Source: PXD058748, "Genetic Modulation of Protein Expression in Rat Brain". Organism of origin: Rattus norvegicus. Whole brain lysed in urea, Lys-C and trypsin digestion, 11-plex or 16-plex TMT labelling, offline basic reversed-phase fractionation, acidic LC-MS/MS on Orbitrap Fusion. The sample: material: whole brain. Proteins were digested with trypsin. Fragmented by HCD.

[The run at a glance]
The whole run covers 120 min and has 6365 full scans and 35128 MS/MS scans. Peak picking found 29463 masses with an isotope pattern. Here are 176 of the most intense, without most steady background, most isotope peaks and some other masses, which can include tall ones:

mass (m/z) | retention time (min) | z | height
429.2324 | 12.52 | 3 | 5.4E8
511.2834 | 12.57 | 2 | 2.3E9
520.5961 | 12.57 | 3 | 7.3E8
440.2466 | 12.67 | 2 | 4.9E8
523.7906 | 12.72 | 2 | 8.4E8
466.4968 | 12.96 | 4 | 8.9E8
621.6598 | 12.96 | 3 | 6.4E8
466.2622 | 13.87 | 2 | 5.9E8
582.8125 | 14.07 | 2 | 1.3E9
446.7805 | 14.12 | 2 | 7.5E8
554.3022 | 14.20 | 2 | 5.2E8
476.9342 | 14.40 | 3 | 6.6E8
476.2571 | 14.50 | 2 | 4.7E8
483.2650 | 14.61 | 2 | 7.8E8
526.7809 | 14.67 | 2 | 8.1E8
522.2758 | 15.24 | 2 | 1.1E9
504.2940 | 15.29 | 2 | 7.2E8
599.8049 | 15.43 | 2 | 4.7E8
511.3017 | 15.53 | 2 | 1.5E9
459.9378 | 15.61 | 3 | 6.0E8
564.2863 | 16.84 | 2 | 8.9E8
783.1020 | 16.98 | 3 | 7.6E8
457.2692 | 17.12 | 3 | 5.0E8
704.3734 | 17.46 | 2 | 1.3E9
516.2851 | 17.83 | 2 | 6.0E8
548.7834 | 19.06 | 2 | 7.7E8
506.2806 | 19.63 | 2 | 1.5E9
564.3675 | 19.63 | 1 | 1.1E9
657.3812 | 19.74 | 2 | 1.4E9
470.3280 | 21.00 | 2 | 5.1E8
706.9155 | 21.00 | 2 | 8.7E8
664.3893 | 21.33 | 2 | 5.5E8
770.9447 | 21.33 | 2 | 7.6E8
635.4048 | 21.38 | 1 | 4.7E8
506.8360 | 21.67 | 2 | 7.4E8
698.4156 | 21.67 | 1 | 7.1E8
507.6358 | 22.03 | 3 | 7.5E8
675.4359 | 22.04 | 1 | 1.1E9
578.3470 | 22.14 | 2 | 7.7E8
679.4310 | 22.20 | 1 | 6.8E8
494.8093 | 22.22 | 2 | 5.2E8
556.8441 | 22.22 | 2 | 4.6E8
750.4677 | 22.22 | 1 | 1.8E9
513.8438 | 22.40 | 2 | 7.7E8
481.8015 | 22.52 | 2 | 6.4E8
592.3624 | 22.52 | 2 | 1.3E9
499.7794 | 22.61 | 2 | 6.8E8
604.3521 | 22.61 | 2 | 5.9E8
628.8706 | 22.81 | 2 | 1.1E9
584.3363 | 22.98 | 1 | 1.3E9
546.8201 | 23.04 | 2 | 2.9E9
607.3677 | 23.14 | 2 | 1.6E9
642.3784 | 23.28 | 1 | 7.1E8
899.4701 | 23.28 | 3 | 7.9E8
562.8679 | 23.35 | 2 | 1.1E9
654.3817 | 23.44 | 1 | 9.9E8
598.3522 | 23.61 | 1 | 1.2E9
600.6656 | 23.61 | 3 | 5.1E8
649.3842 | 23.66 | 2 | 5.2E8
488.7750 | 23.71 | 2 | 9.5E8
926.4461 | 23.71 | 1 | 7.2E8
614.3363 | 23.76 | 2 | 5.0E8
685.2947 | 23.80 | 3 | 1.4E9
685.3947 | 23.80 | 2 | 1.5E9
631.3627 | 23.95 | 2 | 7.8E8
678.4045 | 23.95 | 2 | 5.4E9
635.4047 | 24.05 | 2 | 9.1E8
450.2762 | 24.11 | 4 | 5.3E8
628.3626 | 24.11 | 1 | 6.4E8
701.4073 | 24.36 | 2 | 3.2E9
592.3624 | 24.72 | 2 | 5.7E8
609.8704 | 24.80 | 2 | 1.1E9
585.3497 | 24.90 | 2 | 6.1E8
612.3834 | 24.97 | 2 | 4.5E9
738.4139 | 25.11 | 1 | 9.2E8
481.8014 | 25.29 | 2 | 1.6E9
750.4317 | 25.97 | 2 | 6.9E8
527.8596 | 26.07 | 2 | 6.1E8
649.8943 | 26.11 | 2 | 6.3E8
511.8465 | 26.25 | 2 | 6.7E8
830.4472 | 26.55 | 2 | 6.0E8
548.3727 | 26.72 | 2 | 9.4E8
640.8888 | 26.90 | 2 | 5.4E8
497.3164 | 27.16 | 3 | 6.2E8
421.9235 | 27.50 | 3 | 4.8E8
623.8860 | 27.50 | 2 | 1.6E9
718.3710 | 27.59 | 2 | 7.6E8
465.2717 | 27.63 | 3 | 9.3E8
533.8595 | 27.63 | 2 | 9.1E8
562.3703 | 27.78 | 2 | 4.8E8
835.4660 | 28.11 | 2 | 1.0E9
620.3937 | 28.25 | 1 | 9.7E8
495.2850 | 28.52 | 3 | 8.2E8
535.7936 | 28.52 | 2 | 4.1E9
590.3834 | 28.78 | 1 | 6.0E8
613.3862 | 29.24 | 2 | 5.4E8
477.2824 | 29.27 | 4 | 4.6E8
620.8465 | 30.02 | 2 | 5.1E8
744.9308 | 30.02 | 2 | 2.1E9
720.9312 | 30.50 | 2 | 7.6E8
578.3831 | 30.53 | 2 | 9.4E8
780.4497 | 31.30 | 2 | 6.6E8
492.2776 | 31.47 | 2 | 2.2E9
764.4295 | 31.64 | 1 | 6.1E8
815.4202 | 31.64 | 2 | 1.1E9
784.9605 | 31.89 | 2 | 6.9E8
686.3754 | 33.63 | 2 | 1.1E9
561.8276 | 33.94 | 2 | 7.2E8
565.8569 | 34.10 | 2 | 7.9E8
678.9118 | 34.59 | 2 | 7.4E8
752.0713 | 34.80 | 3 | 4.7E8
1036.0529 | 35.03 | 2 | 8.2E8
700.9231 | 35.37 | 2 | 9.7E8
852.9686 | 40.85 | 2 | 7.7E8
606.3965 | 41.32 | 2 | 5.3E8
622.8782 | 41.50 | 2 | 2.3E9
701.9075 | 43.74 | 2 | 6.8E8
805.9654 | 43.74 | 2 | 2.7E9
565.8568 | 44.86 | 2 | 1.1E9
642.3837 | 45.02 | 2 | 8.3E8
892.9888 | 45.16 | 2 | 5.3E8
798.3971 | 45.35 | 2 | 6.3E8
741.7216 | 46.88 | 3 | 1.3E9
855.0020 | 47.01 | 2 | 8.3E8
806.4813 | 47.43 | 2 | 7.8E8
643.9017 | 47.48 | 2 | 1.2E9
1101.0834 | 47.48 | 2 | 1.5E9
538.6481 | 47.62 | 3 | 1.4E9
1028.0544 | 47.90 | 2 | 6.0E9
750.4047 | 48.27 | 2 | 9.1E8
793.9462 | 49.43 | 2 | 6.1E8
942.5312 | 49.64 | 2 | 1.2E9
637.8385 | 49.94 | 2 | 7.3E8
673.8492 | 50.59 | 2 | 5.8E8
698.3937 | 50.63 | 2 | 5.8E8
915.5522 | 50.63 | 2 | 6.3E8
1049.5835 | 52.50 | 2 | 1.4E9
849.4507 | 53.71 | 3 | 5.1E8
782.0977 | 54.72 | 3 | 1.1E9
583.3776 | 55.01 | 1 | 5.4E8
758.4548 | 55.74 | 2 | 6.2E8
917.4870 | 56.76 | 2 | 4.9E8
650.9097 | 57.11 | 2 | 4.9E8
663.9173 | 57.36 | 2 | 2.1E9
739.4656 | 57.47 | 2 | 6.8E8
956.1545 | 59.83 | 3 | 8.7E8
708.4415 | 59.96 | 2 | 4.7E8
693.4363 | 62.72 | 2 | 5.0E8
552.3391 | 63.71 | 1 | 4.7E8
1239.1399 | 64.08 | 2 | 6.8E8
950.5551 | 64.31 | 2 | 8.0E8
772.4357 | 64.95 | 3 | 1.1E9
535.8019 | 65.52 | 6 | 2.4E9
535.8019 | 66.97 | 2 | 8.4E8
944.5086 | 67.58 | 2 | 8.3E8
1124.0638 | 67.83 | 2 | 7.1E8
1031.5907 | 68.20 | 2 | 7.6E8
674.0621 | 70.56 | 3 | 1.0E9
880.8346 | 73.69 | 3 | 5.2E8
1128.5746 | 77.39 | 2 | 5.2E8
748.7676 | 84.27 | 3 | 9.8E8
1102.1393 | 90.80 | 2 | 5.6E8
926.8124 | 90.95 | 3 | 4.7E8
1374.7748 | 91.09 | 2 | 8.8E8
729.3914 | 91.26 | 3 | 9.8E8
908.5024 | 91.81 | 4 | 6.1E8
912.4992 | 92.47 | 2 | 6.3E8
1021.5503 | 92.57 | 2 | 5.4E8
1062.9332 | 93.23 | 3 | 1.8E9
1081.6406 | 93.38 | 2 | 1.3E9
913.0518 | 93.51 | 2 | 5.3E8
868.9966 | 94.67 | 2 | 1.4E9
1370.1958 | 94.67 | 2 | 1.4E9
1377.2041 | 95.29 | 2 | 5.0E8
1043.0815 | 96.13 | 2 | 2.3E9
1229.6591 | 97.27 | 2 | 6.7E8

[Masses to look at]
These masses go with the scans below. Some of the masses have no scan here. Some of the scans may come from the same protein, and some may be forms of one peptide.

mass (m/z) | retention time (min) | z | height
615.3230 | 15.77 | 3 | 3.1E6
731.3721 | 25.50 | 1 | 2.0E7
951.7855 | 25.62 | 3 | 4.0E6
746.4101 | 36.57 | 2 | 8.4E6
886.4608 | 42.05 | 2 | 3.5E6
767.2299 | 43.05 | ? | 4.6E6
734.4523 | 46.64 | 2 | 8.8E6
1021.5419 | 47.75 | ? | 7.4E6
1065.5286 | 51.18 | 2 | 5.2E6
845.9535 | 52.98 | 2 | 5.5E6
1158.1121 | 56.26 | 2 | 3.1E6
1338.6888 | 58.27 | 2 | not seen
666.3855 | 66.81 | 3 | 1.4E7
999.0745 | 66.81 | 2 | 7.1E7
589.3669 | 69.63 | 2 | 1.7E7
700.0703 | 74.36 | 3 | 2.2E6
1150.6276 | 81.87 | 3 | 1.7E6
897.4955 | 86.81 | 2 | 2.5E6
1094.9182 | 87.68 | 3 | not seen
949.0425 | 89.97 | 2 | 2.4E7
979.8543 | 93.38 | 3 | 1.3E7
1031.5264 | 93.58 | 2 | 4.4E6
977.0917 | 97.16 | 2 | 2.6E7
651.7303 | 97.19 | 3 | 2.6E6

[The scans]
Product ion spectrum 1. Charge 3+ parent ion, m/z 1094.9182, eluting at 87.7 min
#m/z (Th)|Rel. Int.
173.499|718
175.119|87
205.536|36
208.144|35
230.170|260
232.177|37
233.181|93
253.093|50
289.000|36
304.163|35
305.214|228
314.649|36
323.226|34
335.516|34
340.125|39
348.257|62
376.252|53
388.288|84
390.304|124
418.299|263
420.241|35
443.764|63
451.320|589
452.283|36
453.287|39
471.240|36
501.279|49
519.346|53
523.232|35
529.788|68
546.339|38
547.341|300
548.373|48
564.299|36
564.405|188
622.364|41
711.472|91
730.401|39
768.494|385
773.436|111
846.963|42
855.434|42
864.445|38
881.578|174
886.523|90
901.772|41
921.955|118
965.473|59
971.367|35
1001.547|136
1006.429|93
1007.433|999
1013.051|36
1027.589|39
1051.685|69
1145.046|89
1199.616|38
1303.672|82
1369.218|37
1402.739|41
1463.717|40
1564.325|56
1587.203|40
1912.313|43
Explained peaks:
- 451.320: y1 +K(tmtpro)
- 564.405: y2 +I
- 711.472: y3 +F
- 768.494: y4 +G
- 881.578: y5 +I
- 1051.685: y7 +GL
- 846.963: y13^2
- 418.299: b1 +(tmtpro)-I
- 547.341: b2 +E
- 773.436: b4 +PE
- 886.523: b5 +L
- 1001.547: b6 +D
- 1303.672: b10
- 1402.739: b11 +V
- 864.445: b14^2 +TSH
- 921.955: b15^2 +D
- 965.473: b16^2 +S
- 1145.046: b20^2
- 855.434: b14-18^2
- 390.304: a1
- 519.346: a2
- 253.093: internal-HD
- 340.125: internal-SHD
- 305.214: intact tag
Possible peptides:
* (tmtpro)-IEPELDGSSAVTSHDSSTNGLIGFIK(tmtpro) (firm)
From: Glucose-6-phosphate isomerase (Gpi, Q6P6V0)

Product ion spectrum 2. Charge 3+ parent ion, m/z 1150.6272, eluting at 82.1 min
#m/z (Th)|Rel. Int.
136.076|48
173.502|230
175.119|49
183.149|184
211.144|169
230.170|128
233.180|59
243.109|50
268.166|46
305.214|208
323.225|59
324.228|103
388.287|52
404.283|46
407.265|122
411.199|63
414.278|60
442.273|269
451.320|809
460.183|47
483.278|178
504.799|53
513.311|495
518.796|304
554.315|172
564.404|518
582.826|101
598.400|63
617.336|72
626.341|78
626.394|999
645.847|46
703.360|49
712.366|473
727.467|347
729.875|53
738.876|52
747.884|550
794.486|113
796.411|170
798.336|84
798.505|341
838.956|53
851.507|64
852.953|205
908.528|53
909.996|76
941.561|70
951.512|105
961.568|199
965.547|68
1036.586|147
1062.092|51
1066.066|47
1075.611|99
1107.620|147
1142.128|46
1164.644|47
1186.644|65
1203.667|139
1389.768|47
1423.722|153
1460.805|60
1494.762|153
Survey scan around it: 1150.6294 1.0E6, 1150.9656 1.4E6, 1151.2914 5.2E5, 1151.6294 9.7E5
Explained peaks:
- 451.320: y1 +K(tmtpro)
- 564.404: y2 +L
- 727.467: y3 +Y
- 798.505: y4 +A
- 961.568: y5 +Y
- 1075.611: y6 +N
- 1203.667: y7 +Q
- 1389.768: y9 +SV
- 1460.805: y10 +A
- 442.273: b1 +(tmtpro)-H
- 513.311: b2 +A
- 626.394: b3 +L
- 794.486: b5 +PA
- 851.507: b6 +G
- 908.528: b7 +G
- 965.547: b8 +G
- 483.278: b8^2
- 1036.586: b9 +A
- 518.796: b9^2
- 1107.620: b10 +A
- 554.315: b10^2
- 1164.644: b11 +G
- 582.826: b11^2
- 626.341: b12^2 +S
- 1423.722: b14 +GD
- 712.366: b14^2
- 1494.762: b15 +A
- 747.884: b15^2
- 796.411: b16^2 +P
- 852.953: b17^2 +L
- 1186.644: y7-17
- 617.336: b12-18^2
- 645.847: b13-18^2
- 703.360: b14-18^2
- 738.876: b15-18^2
- 414.278: a1
- 598.400: a3
- 183.149: internal-LP-28
- 211.144: internal-LP
- 243.109: internal-QN
- 324.228: internal-PLL
- 411.199: internal-PAGGGA
- 136.076: immonium Y
- 305.214: intact tag
Possible peptides:
* (tmtpro)-HALPAGGGAAGSGDAPLLTAASVQNYAYLK(tmtpro) (firm)
From: T-complex 11 like 1 (Tcp11l1, A0A8I5ZPS2)

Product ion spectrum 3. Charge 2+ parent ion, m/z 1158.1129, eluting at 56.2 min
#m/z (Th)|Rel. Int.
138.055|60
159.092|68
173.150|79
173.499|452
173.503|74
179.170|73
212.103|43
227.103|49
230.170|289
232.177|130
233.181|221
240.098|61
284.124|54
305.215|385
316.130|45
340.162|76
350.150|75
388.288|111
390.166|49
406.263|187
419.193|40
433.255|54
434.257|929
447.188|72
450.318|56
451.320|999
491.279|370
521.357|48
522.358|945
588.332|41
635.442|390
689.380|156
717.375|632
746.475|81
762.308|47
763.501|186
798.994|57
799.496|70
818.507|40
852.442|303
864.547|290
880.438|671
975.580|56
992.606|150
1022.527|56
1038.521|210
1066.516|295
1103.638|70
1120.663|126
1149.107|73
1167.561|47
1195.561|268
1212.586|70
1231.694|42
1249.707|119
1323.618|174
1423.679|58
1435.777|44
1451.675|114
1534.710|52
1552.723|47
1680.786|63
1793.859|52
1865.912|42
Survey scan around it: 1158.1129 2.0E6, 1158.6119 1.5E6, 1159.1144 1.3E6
Explained peaks:
- 451.320: y1 +K(tmtpro)
- 522.358: y2 +A
- 635.442: y3 +I
- 763.501: y4 +Q
- 864.547: y5 +T
- 992.606: y6 +Q
- 1120.663: y7 +Q
- 1249.707: y8 +E
- 1435.777: y9 +W
- 434.257: b1 +(tmtpro)-E
- 491.279: b2 +G
- 588.332: b3 +P
- 717.375: b4 +E
- 880.438: b5 +Y
- 1066.516: b6 +W
- 1195.561: b7 +E
- 1323.618: b8 +Q
- 1451.675: b9 +Q
- 1552.723: b10 +T
- 1680.786: b11 +Q
- 1793.859: b12 +I
- 746.475: y4-17
- 975.580: y6-17
- 1103.638: y7-17
- 1231.694: y8-18
- 1534.710: b10-18
- 406.263: a1
- 689.380: a4
- 852.442: a5
- 1038.521: a6
- 1167.561: a7
- 1423.679: a9
- 1149.107: prec-18^2
- 227.103: internal-PE
- 284.124: internal-GPE
- 316.130: internal-WE
- 350.150: internal-YW
- 390.166: internal-PEY
- 447.188: internal-GPEY
- 159.092: immonium W
- 305.215: intact tag
Possible peptides:
* (tmtpro)-EGPEYWEQQTQIAK(tmtpro) (firm)
From: A1k (RT1-A1k, Q9QYP9)

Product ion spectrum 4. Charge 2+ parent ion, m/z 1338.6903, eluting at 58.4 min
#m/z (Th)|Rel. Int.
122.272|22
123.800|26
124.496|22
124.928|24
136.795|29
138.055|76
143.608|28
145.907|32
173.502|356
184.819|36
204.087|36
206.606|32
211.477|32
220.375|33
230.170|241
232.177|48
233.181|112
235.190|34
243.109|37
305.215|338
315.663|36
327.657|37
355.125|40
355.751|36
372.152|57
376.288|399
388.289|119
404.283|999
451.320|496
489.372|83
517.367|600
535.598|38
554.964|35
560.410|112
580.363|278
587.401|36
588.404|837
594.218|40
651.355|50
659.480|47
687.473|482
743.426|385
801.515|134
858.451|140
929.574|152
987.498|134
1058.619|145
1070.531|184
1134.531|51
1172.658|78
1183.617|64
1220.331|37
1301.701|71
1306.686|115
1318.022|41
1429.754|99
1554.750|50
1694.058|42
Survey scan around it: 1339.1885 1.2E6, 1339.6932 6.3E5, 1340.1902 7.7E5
Explained peaks:
- 451.320: y1 +K(tmtpro)
- 580.363: y2 +E
- 743.426: y3 +Y
- 858.451: y4 +D
- 987.498: y5 +E
- 1134.531: y6 +M(ox)
- 404.283: b1 +(tmtpro)-V
- 517.367: b2 +L
- 588.404: b3 +A
- 687.473: b4 +V
- 801.515: b5 +N
- 929.574: b6 +Q
- 1058.619: b7 +E
- 1172.658: b8 +N
- 1301.701: b9 +E
- 1429.754: b10 +Q
- 1070.531: y6-64
- 1183.617: y7-64
- 376.288: a1
- 489.372: a2
- 560.410: a3
- 659.480: a4
- 1306.686: prec-64^2
- 243.109: internal-NQ
- 372.152: internal-NQE
- 305.215: intact tag
Possible peptides:
* (tmtpro)-VLAVNQENEQLM(ox)EDYEK(tmtpro) (firm)
From: Alpha-actinin-1 (Actn1, Q9Z1P2)

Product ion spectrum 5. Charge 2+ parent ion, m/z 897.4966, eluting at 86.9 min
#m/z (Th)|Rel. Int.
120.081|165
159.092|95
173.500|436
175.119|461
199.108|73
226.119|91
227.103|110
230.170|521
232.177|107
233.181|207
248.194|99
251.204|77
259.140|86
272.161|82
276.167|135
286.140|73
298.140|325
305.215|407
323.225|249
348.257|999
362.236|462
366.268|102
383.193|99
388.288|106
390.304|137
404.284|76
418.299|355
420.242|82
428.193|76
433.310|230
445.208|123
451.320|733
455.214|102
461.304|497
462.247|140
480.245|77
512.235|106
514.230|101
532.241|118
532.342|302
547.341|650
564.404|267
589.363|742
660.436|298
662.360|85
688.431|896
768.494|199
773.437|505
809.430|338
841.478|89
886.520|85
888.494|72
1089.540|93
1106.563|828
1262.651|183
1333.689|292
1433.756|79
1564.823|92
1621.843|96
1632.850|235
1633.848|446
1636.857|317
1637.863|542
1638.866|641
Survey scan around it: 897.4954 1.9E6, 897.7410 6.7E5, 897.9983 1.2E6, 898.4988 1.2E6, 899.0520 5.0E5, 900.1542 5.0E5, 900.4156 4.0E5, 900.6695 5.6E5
Explained peaks:
- 175.119: y1 +R
- 276.167: y2 +T
- 462.247: y3 +W
- 662.360: y5 +SI
- 809.430: y6 +F
- 1106.563: y9 +PAE
- 1262.651: y11 +GV
- 1333.689: y12 +A
- 362.236: b1 +(tmtpro)-G
- 461.304: b2 +V
- 532.342: b3 +A
- 589.363: b4 +G
- 688.431: b5 +V
- 259.140: y2-17
- 1089.540: y9-17
- 433.310: a2
- 660.436: a5
- 888.494: prec-18^2
- 298.140: internal-PAE
- 445.208: internal-PAEF
- 532.241: internal-PAEFS
- 120.081: immonium F
- 159.092: immonium W
- 305.215: intact tag
Possible peptides:
* (tmtpro)-GVAGVPAEFSIWTR (firm)
From: Filamin-C (Flnc, D3ZHA0)

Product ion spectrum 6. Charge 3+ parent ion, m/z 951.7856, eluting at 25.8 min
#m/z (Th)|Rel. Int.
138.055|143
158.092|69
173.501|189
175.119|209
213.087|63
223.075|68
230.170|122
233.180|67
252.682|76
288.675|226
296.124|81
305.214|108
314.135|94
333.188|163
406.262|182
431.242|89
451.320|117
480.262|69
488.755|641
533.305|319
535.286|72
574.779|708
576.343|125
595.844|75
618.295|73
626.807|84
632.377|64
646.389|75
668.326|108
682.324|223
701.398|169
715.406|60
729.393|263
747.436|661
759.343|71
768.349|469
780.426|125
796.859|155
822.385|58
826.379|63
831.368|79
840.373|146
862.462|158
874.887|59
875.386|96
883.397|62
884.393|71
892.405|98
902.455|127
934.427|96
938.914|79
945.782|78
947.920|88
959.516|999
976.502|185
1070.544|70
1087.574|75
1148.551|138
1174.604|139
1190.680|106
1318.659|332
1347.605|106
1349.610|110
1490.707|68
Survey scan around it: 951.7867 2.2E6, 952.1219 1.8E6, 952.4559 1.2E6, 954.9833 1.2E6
Explained peaks:
- 175.119: y1 +R
- 333.188: y3 +AS
- 533.305: y5 +SI
- 646.389: y6 +I
- 747.436: y7 +T
- 862.462: y8 +D
- 959.516: y9 +P
- 480.262: y9^2
- 1087.574: y10 +Q
- 1174.604: y11 +S
- 1318.659: y13 +GS
- 1490.707: y15 +GD
- 576.343: b2 +(tmtpro)-RD
- 288.675: b2^2
- 431.242: b5^2 +GVE
- 976.502: b6 +D
- 488.755: b6^2
- 1148.551: b8 +GD
- 574.779: b8^2
- 618.295: b9^2 +S
- 682.324: b10^2 +Q
- 768.349: b12^2 +GD
- 796.859: b13^2 +G
- 840.373: b14^2 +S
- 947.920: b16^2 +SQ
- 158.092: y1-17
- 1070.544: y10-17
- 535.286: y10-18^2
- 715.406: b4-17
- 759.343: b12-18^2
- 831.368: b14-18^2
- 874.887: b15-18^2
- 875.386: b15-17^2
- 938.914: b16-18^2
- 945.782: prec-18^3
- 213.087: internal-PD
- 296.124: internal-PDT-18
- 314.135: internal-PDT
- 305.214: intact tag
Possible peptides:
* (tmtpro)-RDGVEDGDSQGDGSSQPDTISIASR (firm)
From: Kalirin (Kalrn, P97924)

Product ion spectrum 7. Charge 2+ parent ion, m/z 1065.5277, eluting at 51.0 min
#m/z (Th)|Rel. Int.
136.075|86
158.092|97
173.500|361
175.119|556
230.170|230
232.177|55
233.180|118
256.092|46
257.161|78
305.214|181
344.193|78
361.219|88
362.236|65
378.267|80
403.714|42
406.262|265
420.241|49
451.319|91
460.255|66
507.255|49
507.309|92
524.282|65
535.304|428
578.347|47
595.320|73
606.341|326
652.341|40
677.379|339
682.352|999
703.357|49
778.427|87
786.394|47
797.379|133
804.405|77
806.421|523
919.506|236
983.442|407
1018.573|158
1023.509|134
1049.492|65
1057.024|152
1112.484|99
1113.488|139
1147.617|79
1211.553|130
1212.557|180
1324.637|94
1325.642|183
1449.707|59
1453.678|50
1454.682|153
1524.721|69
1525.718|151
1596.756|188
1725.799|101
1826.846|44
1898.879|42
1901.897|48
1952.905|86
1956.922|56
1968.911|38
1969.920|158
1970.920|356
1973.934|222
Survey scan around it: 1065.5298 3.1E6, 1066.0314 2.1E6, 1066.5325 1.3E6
Explained peaks:
- 175.119: y1 +R
- 361.219: y3 +SV
- 524.282: y4 +Y
- 595.320: y5 +A
- 682.352: y6 +S
- 797.379: y7 +D
- 983.442: y9 +GE
- 1112.484: y10 +E
- 1211.553: y11 +V
- 1324.637: y12 +I
- 1453.678: y13 +E
- 1524.721: y14 +A
- 406.262: b1 +(tmtpro)-T
- 535.304: b2 +E
- 606.341: b3 +A
- 677.379: b4 +A
- 806.421: b5 +E
- 919.506: b6 +I
- 1018.573: b7 +V
- 1147.617: b8 +E
- 158.092: y1-17
- 257.161: y2-17
- 344.193: y3-17
- 507.255: y4-17
- 378.267: a1
- 507.309: a2
- 578.347: a3
- 778.427: a5
- 1057.024: prec-17^2
- 136.075: immonium Y
- 305.214: intact tag
- 1212.557: y11 iso1
Possible peptides:
* (tmtpro)-TEAAEIVEGEDSAYSVR (firm)
From: Filamin-C (Flnc, D3ZHA0)

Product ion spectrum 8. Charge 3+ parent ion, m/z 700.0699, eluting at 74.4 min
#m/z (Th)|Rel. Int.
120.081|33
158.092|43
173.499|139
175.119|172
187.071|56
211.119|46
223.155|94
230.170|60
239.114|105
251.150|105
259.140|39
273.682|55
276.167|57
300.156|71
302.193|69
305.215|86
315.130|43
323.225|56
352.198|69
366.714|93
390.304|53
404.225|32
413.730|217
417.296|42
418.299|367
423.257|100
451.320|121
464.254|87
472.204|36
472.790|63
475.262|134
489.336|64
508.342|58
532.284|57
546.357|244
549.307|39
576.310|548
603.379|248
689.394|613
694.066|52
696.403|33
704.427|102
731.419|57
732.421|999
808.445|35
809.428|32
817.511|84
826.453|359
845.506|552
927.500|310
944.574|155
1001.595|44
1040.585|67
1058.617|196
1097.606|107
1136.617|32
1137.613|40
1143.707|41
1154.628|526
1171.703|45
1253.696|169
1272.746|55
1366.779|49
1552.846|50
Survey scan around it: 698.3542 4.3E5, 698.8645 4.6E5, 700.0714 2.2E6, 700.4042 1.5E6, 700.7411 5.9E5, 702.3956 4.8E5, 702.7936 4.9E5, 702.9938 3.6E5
Explained peaks:
- 175.119: y1 +R
- 276.167: y2 +T
- 404.225: y3 +Q
- 475.262: y4 +A
- 576.310: y5 +T
- 689.394: y6 +L
- 826.453: y7 +H
- 413.730: y7^2
- 927.500: y8 +T
- 464.254: y8^2
- 1040.585: y9 +L
- 1097.606: y10 +G
- 549.307: y10^2
- 1154.628: y11 +G
- 1253.696: y12 +V
- 1366.779: y13 +L
- 1552.846: y15 +GE
- 418.299: b1 +(tmtpro)-L
- 546.357: b2 +Q
- 603.379: b3 +G
- 732.421: b4 +E
- 845.506: b5 +L
- 944.574: b6 +V
- 1001.595: b7 +G
- 1058.617: b8 +G
- 1171.703: b9 +L
- 1272.746: b10 +T
- 158.092: y1-17
- 259.140: y2-17
- 808.445: y7-18
- 809.428: y7-17
- 1136.617: y11-18
- 696.403: b11-18^2
- 390.304: a1
- 704.427: a4
- 817.511: a5
- 1143.707: a9
- 694.066: prec-18^3
- 187.071: internal-GE
- 211.119: internal-TH-28
- 223.155: internal-HL-28
- 239.114: internal-TH
- 251.150: internal-HL
- 300.156: internal-GEL
- 315.130: internal-QGE
- 352.198: internal-LTH
- 305.215: intact tag
- 1137.613: y11-18 iso1
Possible peptides:
* (tmtpro)-LQGELVGGLTHLTAQTR (firm)
From: Large ribosomal subunit protein uL10m (Mrpl10, P0C2C4)

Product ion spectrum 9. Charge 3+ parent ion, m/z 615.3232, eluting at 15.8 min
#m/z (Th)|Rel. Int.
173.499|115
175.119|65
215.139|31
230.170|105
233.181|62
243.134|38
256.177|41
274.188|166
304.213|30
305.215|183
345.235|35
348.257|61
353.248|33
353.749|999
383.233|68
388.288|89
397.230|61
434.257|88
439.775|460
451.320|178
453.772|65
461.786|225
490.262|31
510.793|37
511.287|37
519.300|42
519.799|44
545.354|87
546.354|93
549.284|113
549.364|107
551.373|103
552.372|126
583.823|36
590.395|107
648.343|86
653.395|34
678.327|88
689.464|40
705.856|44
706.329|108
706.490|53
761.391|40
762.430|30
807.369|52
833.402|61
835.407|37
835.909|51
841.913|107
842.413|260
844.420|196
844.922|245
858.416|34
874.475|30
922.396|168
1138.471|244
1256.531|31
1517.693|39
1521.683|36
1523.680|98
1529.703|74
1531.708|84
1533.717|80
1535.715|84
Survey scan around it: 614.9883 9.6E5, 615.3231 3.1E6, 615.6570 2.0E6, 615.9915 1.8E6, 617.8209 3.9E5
Explained peaks:
- 451.320: y1 +K(tmtpro)
- 304.213: y2^2 +R
- 706.490: y3 +V
- 353.749: y3^2
- 461.786: y5^2 +TD
- 519.300: y6^2 +D
- 583.823: y7^2 +E
- 648.343: y8^2 +E
- 705.856: y9^2 +D
- 434.257: b1 +(tmtpro)-E
- 549.284: b2 +D
- 678.327: b3 +E
- 807.369: b4 +E
- 922.396: b5 +D
- 1138.471: b7 +TD
- 590.395: y2-17
- 689.464: y3-17
- 345.235: y3-17^2
- 305.215: intact tag
- 519.799: y6^2 iso1
Possible peptides:
* (tmtpro)-EDEEDTDVRK(tmtpro) (firm)
From: 17S U2 SnRNP complex component HTATSF1 (Htatsf1, A6KSQ2)

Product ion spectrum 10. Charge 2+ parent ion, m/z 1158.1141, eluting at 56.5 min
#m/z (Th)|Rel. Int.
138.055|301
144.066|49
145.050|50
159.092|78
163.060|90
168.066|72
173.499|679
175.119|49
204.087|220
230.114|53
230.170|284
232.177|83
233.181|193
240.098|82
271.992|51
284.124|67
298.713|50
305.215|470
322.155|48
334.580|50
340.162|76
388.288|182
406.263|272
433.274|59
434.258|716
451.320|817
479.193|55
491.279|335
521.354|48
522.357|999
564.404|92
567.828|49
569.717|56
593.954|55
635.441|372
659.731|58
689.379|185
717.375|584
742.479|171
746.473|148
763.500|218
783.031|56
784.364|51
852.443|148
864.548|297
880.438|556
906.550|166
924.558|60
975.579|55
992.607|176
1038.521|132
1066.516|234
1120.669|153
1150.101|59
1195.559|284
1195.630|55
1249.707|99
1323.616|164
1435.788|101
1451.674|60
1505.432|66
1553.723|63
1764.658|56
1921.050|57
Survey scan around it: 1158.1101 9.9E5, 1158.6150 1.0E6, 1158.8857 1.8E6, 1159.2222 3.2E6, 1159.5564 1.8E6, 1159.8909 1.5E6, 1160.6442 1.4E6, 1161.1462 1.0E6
The same precursor as scan 3 and at about the same time. Recurring here: scan 3's y2, y3, y4, y5, y6, y7, y8 and y9.
Explained peaks:
- 451.320: y1 +K(tmtpro)
- 522.357: y2 +A
- 635.441: y3 +I
- 763.500: y4 +Q
- 864.548: y5 +T
- 992.607: y6 +Q
- 1120.669: y7 +Q
- 1249.707: y8 +E
- 1435.788: y9 +W
- 434.258: b1 +(tmtpro)-E
- 491.279: b2 +G
- 717.375: b4 +PE
- 880.438: b5 +Y
- 1066.516: b6 +W
- 1195.559: b7 +E
- 1323.616: b8 +Q
- 1451.674: b9 +Q
- 746.473: y4-17
- 975.579: y6-17
- 406.263: a1
- 689.379: a4
- 852.443: a5
- 1038.521: a6
- 230.114: internal-QT
- 284.124: internal-GPE
- 479.193: internal-EYW
- 159.092: immonium W
- 305.215: intact tag
Possible peptides:
* (tmtpro)-EGPEYWEQQTQIAK(tmtpro) (firm)
From: A1k (RT1-A1k, Q9QYP9)

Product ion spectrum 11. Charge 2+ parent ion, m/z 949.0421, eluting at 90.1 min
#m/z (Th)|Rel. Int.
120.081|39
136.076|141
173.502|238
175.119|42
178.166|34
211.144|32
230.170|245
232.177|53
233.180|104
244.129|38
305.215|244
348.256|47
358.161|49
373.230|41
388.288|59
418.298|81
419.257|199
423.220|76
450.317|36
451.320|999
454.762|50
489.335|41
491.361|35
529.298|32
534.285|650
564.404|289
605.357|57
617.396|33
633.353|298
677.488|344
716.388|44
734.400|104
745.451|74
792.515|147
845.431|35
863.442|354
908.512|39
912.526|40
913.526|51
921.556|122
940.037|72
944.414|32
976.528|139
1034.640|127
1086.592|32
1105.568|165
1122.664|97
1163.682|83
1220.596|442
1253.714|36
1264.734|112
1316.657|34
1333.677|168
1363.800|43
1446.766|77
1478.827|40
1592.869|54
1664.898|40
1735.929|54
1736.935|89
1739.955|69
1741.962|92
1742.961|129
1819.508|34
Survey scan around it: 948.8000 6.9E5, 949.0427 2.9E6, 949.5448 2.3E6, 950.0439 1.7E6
Explained peaks:
- 451.320: y1 +K(tmtpro)
- 564.404: y2 +I
- 677.488: y3 +L
- 792.515: y4 +D
- 921.556: y5 +E
- 1034.640: y6 +L
- 1163.682: y7 +E
- 1264.734: y8 +T
- 1363.800: y9 +V
- 1478.827: y10 +D
- 419.257: b1 +(tmtpro)-N
- 534.285: b2 +D
- 633.353: b3 +V
- 734.400: b4 +T
- 863.442: b5 +E
- 976.528: b6 +L
- 1105.568: b7 +E
- 1220.596: b8 +D
- 1333.677: b9 +L
- 1446.766: b10 +I
- 716.388: b4-18
- 845.431: b5-18
- 1316.657: b9-17
- 605.357: a3
- 940.037: prec-18^2
- 358.161: internal-LED
- 305.215: intact tag
Possible peptides:
* (tmtpro)-NDVTELEDLIK(tmtpro) (firm)
From: Swi5-dependent recombination DNA repair protein 1 homolog (Sfr1, Q6TXG9)

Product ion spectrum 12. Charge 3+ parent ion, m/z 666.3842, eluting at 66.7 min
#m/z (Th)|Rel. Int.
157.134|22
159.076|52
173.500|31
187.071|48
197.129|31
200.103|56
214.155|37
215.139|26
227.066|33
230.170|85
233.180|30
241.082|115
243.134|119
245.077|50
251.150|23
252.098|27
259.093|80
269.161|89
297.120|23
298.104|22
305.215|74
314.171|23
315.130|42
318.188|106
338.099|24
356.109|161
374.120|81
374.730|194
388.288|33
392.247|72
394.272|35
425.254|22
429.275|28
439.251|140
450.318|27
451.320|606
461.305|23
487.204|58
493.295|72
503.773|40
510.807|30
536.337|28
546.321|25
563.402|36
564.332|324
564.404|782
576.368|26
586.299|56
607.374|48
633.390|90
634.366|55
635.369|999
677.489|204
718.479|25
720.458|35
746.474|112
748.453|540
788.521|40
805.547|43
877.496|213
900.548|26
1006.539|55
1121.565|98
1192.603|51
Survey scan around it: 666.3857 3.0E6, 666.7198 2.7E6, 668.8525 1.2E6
Explained peaks:
- 451.320: y1 +K(tmtpro)
- 564.404: y2 +L
- 677.489: y3 +I
- 805.547: y4 +Q
- 392.247: b1 +(tmtpro)-S
- 493.295: b2 +T
- 564.332: b3 +A
- 635.369: b4 +A
- 748.453: b5 +L
- 877.496: b6 +E
- 1006.539: b7 +E
- 1121.565: b8 +D
- 1192.603: b9 +A
- 788.521: y4-17
- 546.321: b3-18
- 536.337: a3
- 607.374: a4
- 720.458: a5
- 159.076: internal-DA-28
- 187.071: internal-DA
- 200.103: internal-AQ
- 215.139: internal-LE-28
- 227.066: internal-ED-18
- 241.082: internal-EE-18
- 243.134: internal-LE
- 245.077: internal-ED
- 259.093: internal-EE
- 314.171: internal-ALE
- 315.130: internal-DAQ
- 356.109: internal-EED-18
- 374.120: internal-EED
- 487.204: internal-LEED
- 305.215: intact tag
Possible peptides:
* (tmtpro)-STAALEEDAQILK(tmtpro) (firm)
From: Rho guanine nucleotide exchange factor 7 (Arhgef7, O55043) (or a close relative)

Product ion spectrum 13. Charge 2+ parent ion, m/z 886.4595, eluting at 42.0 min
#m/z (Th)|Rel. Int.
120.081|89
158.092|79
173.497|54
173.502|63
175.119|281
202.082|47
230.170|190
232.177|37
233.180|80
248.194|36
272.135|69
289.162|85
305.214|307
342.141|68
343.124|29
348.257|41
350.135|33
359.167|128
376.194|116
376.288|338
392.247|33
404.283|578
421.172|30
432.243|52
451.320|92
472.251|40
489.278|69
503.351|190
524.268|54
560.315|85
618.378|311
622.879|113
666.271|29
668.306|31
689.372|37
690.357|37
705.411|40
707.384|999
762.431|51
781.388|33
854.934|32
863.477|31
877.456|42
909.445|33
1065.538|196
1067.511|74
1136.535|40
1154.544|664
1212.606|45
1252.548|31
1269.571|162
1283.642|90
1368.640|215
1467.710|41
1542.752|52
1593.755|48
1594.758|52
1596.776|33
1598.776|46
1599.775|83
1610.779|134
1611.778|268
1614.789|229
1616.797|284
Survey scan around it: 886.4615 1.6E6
Explained peaks:
- 175.119: y1 +R
- 289.162: y2 +N
- 376.194: y3 +S
- 489.278: y4 +I
- 560.315: y5 +A
- 707.384: y6 +F
- 909.445: y8 +SD
- 1067.511: y10 +GT
- 1154.544: y11 +S
- 1269.571: y12 +D
- 1368.640: y13 +V
- 404.283: b1 +(tmtpro)-V
- 503.351: b2 +V
- 618.378: b3 +D
- 705.411: b4 +S
- 762.431: b5 +G
- 863.477: b6 +T
- 1065.538: b8 +SD
- 1212.606: b9 +F
- 1283.642: b10 +A
- 158.092: y1-17
- 272.135: y2-17
- 359.167: y3-17
- 472.251: y4-17
- 689.372: y6-18
- 690.357: y6-17
- 1136.535: y11-18
- 1252.548: y12-17
- 376.288: a1
- 877.456: prec-18^2
- 202.082: internal-SN
- 350.135: internal-SDF
- 421.172: internal-SDFA
- 120.081: immonium F
- 305.214: intact tag
Possible peptides:
* (tmtpro)-VVDSGTSDFAISNR (firm)
From: Alpha-mannosidase (Man2a2, A0A0G2JWG1)

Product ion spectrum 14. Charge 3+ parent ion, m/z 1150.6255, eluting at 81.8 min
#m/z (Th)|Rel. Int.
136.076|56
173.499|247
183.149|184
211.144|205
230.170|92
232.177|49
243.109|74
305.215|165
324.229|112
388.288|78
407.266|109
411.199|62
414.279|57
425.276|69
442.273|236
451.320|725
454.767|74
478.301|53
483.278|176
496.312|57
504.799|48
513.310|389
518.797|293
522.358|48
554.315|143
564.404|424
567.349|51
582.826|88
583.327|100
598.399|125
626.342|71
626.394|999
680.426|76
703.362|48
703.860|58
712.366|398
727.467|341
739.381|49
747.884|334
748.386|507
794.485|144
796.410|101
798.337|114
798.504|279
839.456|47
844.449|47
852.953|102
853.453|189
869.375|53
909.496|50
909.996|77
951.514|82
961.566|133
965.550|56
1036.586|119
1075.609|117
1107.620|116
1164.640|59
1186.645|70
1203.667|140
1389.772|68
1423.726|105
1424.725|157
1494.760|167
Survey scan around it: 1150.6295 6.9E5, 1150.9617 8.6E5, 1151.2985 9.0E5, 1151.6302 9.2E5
The same precursor as scan 2 and at about the same time. The peaks in common include that scan's y1, y2, y3, y4, y5, y6, y7 and y9.
Explained peaks:
- 451.320: y1 +K(tmtpro)
- 564.404: y2 +L
- 727.467: y3 +Y
- 798.504: y4 +A
- 961.566: y5 +Y
- 1075.609: y6 +N
- 1203.667: y7 +Q
- 1389.772: y9 +SV
- 442.273: b1 +(tmtpro)-H
- 513.310: b2 +A
- 626.394: b3 +L
- 794.485: b5 +PA
- 454.767: b7^2 +GG
- 965.550: b8 +G
- 483.278: b8^2
- 1036.586: b9 +A
- 518.797: b9^2
- 1107.620: b10 +A
- 554.315: b10^2
- 1164.640: b11 +G
- 582.826: b11^2
- 626.342: b12^2 +S
- 1423.726: b14 +GD
- 712.366: b14^2
- 1494.760: b15 +A
- 747.884: b15^2
- 796.410: b16^2 +P
- 852.953: b17^2 +L
- 909.496: b18^2 +L
- 1186.645: y7-17
- 703.362: b14-18^2
- 414.279: a1
- 598.399: a3
- 183.149: internal-LP-28
- 211.144: internal-LP
- 243.109: internal-QN
- 324.229: internal-PLL
- 411.199: internal-PAGGGA
- 425.276: internal-PLLT
- 496.312: internal-PLLTA
- 567.349: internal-PLLTAA
- 136.076: immonium Y
- 305.215: intact tag
- 583.327: b11^2 iso1
- 703.860: b14-18^2 iso1
- 748.386: b15^2 iso1
- 853.453: b17^2 iso1
- 909.996: b18^2 iso1
- 1424.725: b14 iso1
Possible peptides:
* (tmtpro)-HALPAGGGAAGSGDAPLLTAASVQNYAYLK(tmtpro) (firm)
From: T-complex 11 like 1 (Tcp11l1, A0A8I5ZPS2)

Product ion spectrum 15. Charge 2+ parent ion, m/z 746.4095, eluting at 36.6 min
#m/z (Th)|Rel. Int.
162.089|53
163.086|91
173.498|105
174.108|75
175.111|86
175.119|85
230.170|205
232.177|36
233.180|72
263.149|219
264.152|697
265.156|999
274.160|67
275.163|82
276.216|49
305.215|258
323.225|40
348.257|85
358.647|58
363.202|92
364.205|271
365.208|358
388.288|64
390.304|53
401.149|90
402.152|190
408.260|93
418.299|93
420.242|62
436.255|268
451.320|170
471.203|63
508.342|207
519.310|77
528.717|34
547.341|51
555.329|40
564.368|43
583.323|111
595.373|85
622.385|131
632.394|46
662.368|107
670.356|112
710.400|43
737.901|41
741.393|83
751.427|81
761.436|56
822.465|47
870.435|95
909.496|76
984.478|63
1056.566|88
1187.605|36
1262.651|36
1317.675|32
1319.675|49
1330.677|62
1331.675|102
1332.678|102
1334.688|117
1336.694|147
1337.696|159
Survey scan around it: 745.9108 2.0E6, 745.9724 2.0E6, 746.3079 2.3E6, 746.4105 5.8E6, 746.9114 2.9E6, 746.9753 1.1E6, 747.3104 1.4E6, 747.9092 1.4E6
Explained peaks:
- 451.320: y1 +K(tmtpro)
- 508.342: y2 +G
- 622.385: y3 +N
- 751.427: y4 +E
- 822.465: y5 +A
- 909.496: y6 +S
- 1056.566: y7 +F
- 436.255: b1 +(tmtpro)-M
- 583.323: b2 +F
- 670.356: b3 +S
- 741.393: b4 +A
- 870.435: b5 +E
- 984.478: b6 +N
- 408.260: a1
- 555.329: a2
- 737.901: prec-17^2
- 305.215: intact tag
Possible peptides:
* (tmtpro)-MFSAENGK(tmtpro) (firm)
From: Transaldolase (Taldo1, Q9EQS0)

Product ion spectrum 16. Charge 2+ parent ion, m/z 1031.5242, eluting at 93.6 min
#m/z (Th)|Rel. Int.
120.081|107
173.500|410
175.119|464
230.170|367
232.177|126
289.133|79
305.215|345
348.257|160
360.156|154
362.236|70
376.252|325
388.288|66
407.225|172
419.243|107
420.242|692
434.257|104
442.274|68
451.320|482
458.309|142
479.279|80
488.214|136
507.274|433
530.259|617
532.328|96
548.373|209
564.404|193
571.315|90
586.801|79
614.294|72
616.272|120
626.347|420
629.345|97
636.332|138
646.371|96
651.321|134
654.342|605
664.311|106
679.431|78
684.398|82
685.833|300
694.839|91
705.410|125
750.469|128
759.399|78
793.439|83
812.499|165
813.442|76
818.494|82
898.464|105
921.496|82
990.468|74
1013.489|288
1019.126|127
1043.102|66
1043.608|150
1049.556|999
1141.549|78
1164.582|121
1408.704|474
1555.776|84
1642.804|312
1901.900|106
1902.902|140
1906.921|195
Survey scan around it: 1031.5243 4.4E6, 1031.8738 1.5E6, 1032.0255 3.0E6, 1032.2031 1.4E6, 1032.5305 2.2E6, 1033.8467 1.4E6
Explained peaks:
- 175.119: y1 +R
- 419.243: y3 +LM
- 532.328: y4 +I
- 646.371: y5 +N
- 793.439: y6 +F
- 921.496: y7 +Q
- 1049.556: y8 +Q
- 1164.582: y9 +D
- 1408.704: y11 +PF
- 1555.776: y12 +F
- 1642.804: y13 +S
- 420.242: b1 +(tmtpro)-D
- 507.274: b2 +S
- 654.342: b3 +F
- 898.464: b5 +PF
- 1013.489: b6 +D
- 1141.549: b7 +Q
- 289.133: y2-17
- 629.345: y5-17
- 636.332: b3-18
- 479.279: a2
- 626.347: a3
- 360.156: internal-PFD
- 488.214: internal-PFDQ
- 616.272: internal-PFDQQ
- 120.081: immonium F
- 305.215: intact tag
Possible peptides:
* (tmtpro)-DSFPFDQQFNILMR (firm)
From: Cytoplasmic linker associated protein 1 (Clasp1, F1LNQ9)

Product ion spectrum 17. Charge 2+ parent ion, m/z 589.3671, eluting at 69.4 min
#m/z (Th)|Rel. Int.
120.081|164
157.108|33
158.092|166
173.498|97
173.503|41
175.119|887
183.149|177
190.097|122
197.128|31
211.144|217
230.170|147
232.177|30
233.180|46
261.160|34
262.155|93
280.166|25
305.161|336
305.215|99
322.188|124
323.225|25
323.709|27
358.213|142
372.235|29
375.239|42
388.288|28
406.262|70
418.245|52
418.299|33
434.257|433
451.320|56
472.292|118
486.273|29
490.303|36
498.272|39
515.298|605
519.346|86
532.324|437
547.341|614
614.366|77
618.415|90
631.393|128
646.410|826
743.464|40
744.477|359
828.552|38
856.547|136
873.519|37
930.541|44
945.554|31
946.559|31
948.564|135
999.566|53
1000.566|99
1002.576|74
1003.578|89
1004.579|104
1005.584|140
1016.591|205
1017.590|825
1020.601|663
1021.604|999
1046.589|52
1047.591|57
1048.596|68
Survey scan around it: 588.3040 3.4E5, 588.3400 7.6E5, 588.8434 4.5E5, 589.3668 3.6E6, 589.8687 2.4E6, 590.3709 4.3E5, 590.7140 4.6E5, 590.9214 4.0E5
Explained peaks:
- 175.119: y1 +R
- 322.188: y2 +F
- 532.324: y4 +PL
- 631.393: y5 +V
- 744.477: y6 +I
- 434.257: b1 +(tmtpro)-E
- 547.341: b2 +I
- 646.410: b3 +V
- 743.464: b4 +P
- 856.547: b5 +L
- 157.108: y1-18
- 158.092: y1-17
- 305.161: y2-17
- 418.245: y3-17
- 515.298: y4-17
- 614.366: y5-17
- 406.262: a1
- 519.346: a2
- 618.415: a3
- 828.552: a5
- 183.149: internal-PL-28
- 197.128: internal-VP
- 211.144: internal-PL
- 261.160: internal-LF
- 358.213: internal-PLF
- 120.081: immonium F
- 305.215: intact tag
Possible peptides:
* (tmtpro)-EIVPLFR (firm)
From: T-complex 11 like 1 (Tcp11l1, A0A8I5ZPS2)

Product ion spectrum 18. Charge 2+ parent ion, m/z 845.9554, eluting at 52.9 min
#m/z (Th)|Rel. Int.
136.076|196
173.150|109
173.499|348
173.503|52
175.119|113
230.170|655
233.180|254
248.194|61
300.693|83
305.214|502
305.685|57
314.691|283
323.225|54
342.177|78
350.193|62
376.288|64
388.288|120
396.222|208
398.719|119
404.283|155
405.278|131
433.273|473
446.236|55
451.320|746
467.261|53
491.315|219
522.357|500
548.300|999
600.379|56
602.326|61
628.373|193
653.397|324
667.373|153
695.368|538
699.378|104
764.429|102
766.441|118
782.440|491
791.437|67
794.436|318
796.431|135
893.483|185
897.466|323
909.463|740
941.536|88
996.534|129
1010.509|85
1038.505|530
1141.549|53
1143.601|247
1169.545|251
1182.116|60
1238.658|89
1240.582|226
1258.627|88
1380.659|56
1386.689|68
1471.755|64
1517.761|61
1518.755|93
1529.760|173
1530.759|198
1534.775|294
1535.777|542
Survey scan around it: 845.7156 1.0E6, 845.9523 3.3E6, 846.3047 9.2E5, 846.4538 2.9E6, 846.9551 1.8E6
Explained peaks:
- 451.320: y1 +K(tmtpro)
- 522.357: y2 +A
- 653.397: y3 +M
- 782.440: y4 +E
- 897.466: y5 +D
- 996.534: y6 +V
- 1143.601: y7 +F
- 1258.627: y8 +D
- 433.273: b1 +(tmtpro)-Q
- 548.300: b2 +D
- 695.368: b3 +F
- 794.436: b4 +V
- 909.463: b5 +D
- 1038.505: b6 +E
- 1169.545: b7 +M
- 1240.582: b8 +A
- 764.429: y4-18
- 405.278: a1
- 667.373: a3
- 766.441: a4
- 1010.509: a6
- 1141.549: a7
- 305.214: intact tag
Possible peptides:
* (tmtpro)-QDFVDEMAK(tmtpro) (firm)
From: Vascular cell adhesion protein 1 (Vcam1, P29534)

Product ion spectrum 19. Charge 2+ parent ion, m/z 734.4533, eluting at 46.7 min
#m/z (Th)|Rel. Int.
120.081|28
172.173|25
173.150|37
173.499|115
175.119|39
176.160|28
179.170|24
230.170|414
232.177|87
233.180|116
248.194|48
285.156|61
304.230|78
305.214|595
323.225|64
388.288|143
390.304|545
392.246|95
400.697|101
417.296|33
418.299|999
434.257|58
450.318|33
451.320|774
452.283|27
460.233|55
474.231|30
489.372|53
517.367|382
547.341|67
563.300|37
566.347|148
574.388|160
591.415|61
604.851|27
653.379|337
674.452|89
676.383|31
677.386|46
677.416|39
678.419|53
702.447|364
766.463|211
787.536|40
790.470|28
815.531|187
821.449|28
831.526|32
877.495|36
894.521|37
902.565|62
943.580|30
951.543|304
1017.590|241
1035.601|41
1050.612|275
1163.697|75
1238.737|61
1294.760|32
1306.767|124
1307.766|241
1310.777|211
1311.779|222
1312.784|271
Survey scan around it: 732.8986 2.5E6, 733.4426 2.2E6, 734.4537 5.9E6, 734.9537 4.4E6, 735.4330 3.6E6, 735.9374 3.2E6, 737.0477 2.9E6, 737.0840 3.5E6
Explained peaks:
- 451.320: y1 +K(tmtpro)
- 566.347: y2 +D
- 653.379: y3 +S
- 766.463: y4 +L
- 894.521: y5 +Q
- 951.543: y6 +G
- 1050.612: y7 +V
- 418.299: b1 +(tmtpro)-I
- 517.367: b2 +V
- 574.388: b3 +G
- 702.447: b4 +Q
- 815.531: b5 +L
- 902.565: b6 +S
- 1017.590: b7 +D
- 877.495: y5-17
- 390.304: a1
- 489.372: a2
- 674.452: a4
- 787.536: a5
- 285.156: internal-VGQ
- 305.214: intact tag
Possible peptides:
* (tmtpro)-IVGQLSDK(tmtpro) (firm)
From: Sodium/hydrogen exchanger (Slc9a7, A0ABK0LXD6)

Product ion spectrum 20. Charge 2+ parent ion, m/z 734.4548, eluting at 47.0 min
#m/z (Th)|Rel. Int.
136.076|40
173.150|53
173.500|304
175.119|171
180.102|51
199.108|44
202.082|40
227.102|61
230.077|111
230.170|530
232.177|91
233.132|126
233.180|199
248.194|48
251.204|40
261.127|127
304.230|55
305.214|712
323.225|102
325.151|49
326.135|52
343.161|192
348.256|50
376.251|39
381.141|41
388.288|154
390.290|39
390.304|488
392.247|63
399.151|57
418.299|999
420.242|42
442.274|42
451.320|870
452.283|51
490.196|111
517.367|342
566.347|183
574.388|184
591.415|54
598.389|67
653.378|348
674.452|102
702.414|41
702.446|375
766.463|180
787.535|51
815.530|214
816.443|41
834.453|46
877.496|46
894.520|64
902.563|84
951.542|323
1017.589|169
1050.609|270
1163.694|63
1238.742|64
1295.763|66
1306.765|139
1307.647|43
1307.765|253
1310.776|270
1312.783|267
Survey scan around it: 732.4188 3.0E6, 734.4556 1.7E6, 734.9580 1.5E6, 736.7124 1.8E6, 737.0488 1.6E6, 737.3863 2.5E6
Same precursor as scan 19 and at about the same time. Shared peaks include that scan's b7, y1, y2, y3, y4, y5, y6 and y7.
Explained peaks:
- 451.320: y1 +K(tmtpro)
- 566.347: y2 +D
- 653.378: y3 +S
- 766.463: y4 +L
- 894.520: y5 +Q
- 951.542: y6 +G
- 1050.609: y7 +V
- 418.299: b1 +(tmtpro)-I
- 517.367: b2 +V
- 574.388: b3 +G
- 702.446: b4 +Q
- 815.530: b5 +L
- 902.563: b6 +S
- 1017.589: b7 +D
- 877.496: y5-17
- 390.304: a1
- 674.452: a4
- 787.535: a5
- 305.214: intact tag
Possible peptides:
* (tmtpro)-IVGQLSDK(tmtpro) (firm)
From: Sodium/hydrogen exchanger (Slc9a7, A0ABK0LXD6)

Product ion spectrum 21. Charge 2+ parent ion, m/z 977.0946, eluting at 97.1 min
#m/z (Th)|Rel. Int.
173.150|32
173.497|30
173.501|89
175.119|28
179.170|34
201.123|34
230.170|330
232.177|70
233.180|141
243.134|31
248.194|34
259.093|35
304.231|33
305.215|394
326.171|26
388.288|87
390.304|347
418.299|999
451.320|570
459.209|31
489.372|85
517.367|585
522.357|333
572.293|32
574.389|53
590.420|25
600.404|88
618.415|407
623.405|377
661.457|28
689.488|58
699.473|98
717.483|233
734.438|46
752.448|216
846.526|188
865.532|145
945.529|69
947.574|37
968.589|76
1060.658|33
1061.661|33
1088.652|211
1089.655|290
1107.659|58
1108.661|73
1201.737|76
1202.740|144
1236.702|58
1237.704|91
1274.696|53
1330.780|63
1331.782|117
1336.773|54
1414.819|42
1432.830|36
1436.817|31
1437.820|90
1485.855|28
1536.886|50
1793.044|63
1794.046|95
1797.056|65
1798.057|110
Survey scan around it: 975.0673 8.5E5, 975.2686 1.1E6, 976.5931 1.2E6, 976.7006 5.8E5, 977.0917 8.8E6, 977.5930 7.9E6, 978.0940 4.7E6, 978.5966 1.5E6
Explained peaks:
- 451.320: y1 +K(tmtpro)
- 522.357: y2 +A
- 623.405: y3 +T
- 752.448: y4 +E
- 865.532: y5 +L
- 1107.659: y7 +EL
- 1236.702: y8 +E
- 1436.817: y10 +TV
- 418.299: b1 +(tmtpro)-L
- 517.367: b2 +V
- 618.415: b3 +T
- 717.483: b4 +V
- 846.526: b5 +E
- 1088.652: b7 +EL
- 1201.737: b8 +L
- 1330.780: b9 +E
- 734.438: y4-18
- 1089.655: y7-18
- 600.404: b3-18
- 699.473: b4-18
- 390.304: a1
- 489.372: a2
- 590.420: a3
- 689.488: a4
- 1060.658: a7
- 201.123: internal-VT
- 243.134: internal-EL
- 259.093: internal-EE
- 459.209: internal-TVEE
- 305.215: intact tag
- 1061.661: a7 iso1
- 1108.661: y7 iso1
Possible peptides:
* (tmtpro)-LVTVEELLETAK(tmtpro) (firm)
From: T-complex 11 like 1 (Tcp11l1, A0A8I5ZPS2)

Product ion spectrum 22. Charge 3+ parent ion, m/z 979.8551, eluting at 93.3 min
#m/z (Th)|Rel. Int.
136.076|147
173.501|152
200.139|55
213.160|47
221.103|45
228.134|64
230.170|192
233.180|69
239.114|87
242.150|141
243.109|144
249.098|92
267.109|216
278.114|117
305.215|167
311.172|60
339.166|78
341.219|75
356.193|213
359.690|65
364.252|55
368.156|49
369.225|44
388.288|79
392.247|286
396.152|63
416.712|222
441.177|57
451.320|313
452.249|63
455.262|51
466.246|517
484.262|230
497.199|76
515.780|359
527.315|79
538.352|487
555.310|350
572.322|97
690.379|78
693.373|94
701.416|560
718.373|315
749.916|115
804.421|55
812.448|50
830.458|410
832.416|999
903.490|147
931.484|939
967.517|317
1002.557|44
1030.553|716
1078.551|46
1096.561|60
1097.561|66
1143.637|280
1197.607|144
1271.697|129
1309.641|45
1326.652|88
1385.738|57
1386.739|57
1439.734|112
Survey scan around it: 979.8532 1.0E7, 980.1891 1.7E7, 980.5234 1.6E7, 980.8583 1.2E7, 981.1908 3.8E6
Explained peaks:
- 451.320: y1 +K(tmtpro)
- 538.352: y2 +S
- 701.416: y3 +Y
- 830.458: y4 +E
- 967.517: y5 +H
- 484.262: y5^2
- 1096.561: y6 +E
- 1197.607: y7 +T
- 1326.652: y8 +E
- 1439.734: y9 +L
- 392.247: b1 +(tmtpro)-S
- 555.310: b2 +Y
- 718.373: b3 +Y
- 832.416: b4 +N
- 931.484: b5 +V
- 1030.553: b6 +V
- 1143.637: b7 +L
- 1271.697: b8 +Q
- 1385.738: b9 +N
- 812.448: y4-18
- 1078.551: y6-18
- 364.252: a1
- 527.315: a2
- 690.379: a3
- 804.421: a4
- 903.490: a5
- 1002.557: a6
- 200.139: internal-NI-28
- 213.160: internal-VL
- 228.134: internal-NI
- 239.114: internal-EH-28
- 242.150: internal-LQ
- 243.109: internal-QN
- 249.098: internal-EH-18
- 267.109: internal-EH
- 278.114: internal-YN
- 341.219: internal-VLQ
- 356.193: internal-LQN
- 368.156: internal-TEH
- 396.152: internal-EHE
- 441.177: internal-YYN
- 455.262: internal-VLQN
- 497.199: internal-ETEH
- 136.076: immonium Y
- 305.215: intact tag
- 1097.561: y6 iso1
- 1386.739: b9 iso1
Possible peptides:
* (tmtpro)-SYYNVVLQNILETEHEYSK(tmtpro) (firm)
From: Rho guanine nucleotide exchange factor 7 (Arhgef7, O55043)

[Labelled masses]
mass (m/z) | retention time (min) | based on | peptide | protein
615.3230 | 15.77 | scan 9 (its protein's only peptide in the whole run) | (tmtpro)-EDEEDTDVRK(tmtpro) | Htatsf1 (rests on one peptide)
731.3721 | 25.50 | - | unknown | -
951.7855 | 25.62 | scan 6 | (tmtpro)-RDGVEDGDSQGDGSSQPDTISIASR | Kalrn
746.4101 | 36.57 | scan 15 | (tmtpro)-MFSAENGK(tmtpro) | Taldo1
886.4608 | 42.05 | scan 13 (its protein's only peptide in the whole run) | (tmtpro)-VVDSGTSDFAISNR | Man2a2 (rests on one peptide)
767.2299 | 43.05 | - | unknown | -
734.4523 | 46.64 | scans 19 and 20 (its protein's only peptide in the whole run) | (tmtpro)-IVGQLSDK(tmtpro) | Slc9a7 (rests on one peptide)
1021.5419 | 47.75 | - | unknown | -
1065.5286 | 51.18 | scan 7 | (tmtpro)-TEAAEIVEGEDSAYSVR | Flnc
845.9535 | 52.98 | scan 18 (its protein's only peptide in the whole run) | (tmtpro)-QDFVDEMAK(tmtpro) | Vcam1 (rests on one peptide)
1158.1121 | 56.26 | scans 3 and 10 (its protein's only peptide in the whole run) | (tmtpro)-EGPEYWEQQTQIAK(tmtpro) | RT1-A1k (rests on one peptide)
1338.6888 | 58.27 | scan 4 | (tmtpro)-VLAVNQENEQLM(ox)EDYEK(tmtpro) | Actn1
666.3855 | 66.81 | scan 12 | (tmtpro)-STAALEEDAQILK(tmtpro) | Arhgef7 (or a close relative)
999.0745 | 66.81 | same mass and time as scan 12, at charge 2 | (tmtpro)-STAALEEDAQILK(tmtpro) | Arhgef7 (or a close relative)
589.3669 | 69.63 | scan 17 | (tmtpro)-EIVPLFR | Tcp11l1
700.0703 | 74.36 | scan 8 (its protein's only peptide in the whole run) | (tmtpro)-LQGELVGGLTHLTAQTR | Mrpl10 (rests on one peptide)
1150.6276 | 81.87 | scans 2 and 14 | (tmtpro)-HALPAGGGAAGSGDAPLLTAASVQNYAYLK(tmtpro) | Tcp11l1
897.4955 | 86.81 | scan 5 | (tmtpro)-GVAGVPAEFSIWTR | Flnc
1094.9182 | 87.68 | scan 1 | (tmtpro)-IEPELDGSSAVTSHDSSTNGLIGFIK(tmtpro) | Gpi
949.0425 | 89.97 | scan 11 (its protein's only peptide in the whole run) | (tmtpro)-NDVTELEDLIK(tmtpro) | Sfr1 (rests on one peptide)
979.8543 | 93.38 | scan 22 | (tmtpro)-SYYNVVLQNILETEHEYSK(tmtpro) | Arhgef7
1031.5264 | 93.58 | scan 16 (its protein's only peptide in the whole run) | (tmtpro)-DSFPFDQQFNILMR | Clasp1 (rests on one peptide)
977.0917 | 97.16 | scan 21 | (tmtpro)-LVTVEELLETAK(tmtpro) | Tcp11l1
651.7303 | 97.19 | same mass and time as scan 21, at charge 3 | (tmtpro)-LVTVEELLETAK(tmtpro) | Tcp11l1

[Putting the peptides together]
- Scans 2, 14, 17 and 21: 3 peptides of T-complex 11 like 1 (Tcp11l1, A0A8I5ZPS2). These scans cover residues 60-71, 207-213 and 282-311 of its 548 residues.
- Scans 5 and 7: 2 peptides of Filamin-C (Flnc, D3ZHA0). These scans cover residues 2262-2278 and 2328-2341 of its 2726 residues.
- Scans 12 and 22: 2 peptides of Rho guanine nucleotide exchange factor 7 (Arhgef7, O55043). These scans cover residues 92-110 and 525-537 of its 646 residues. 1 of the peptides could also come from a close relative.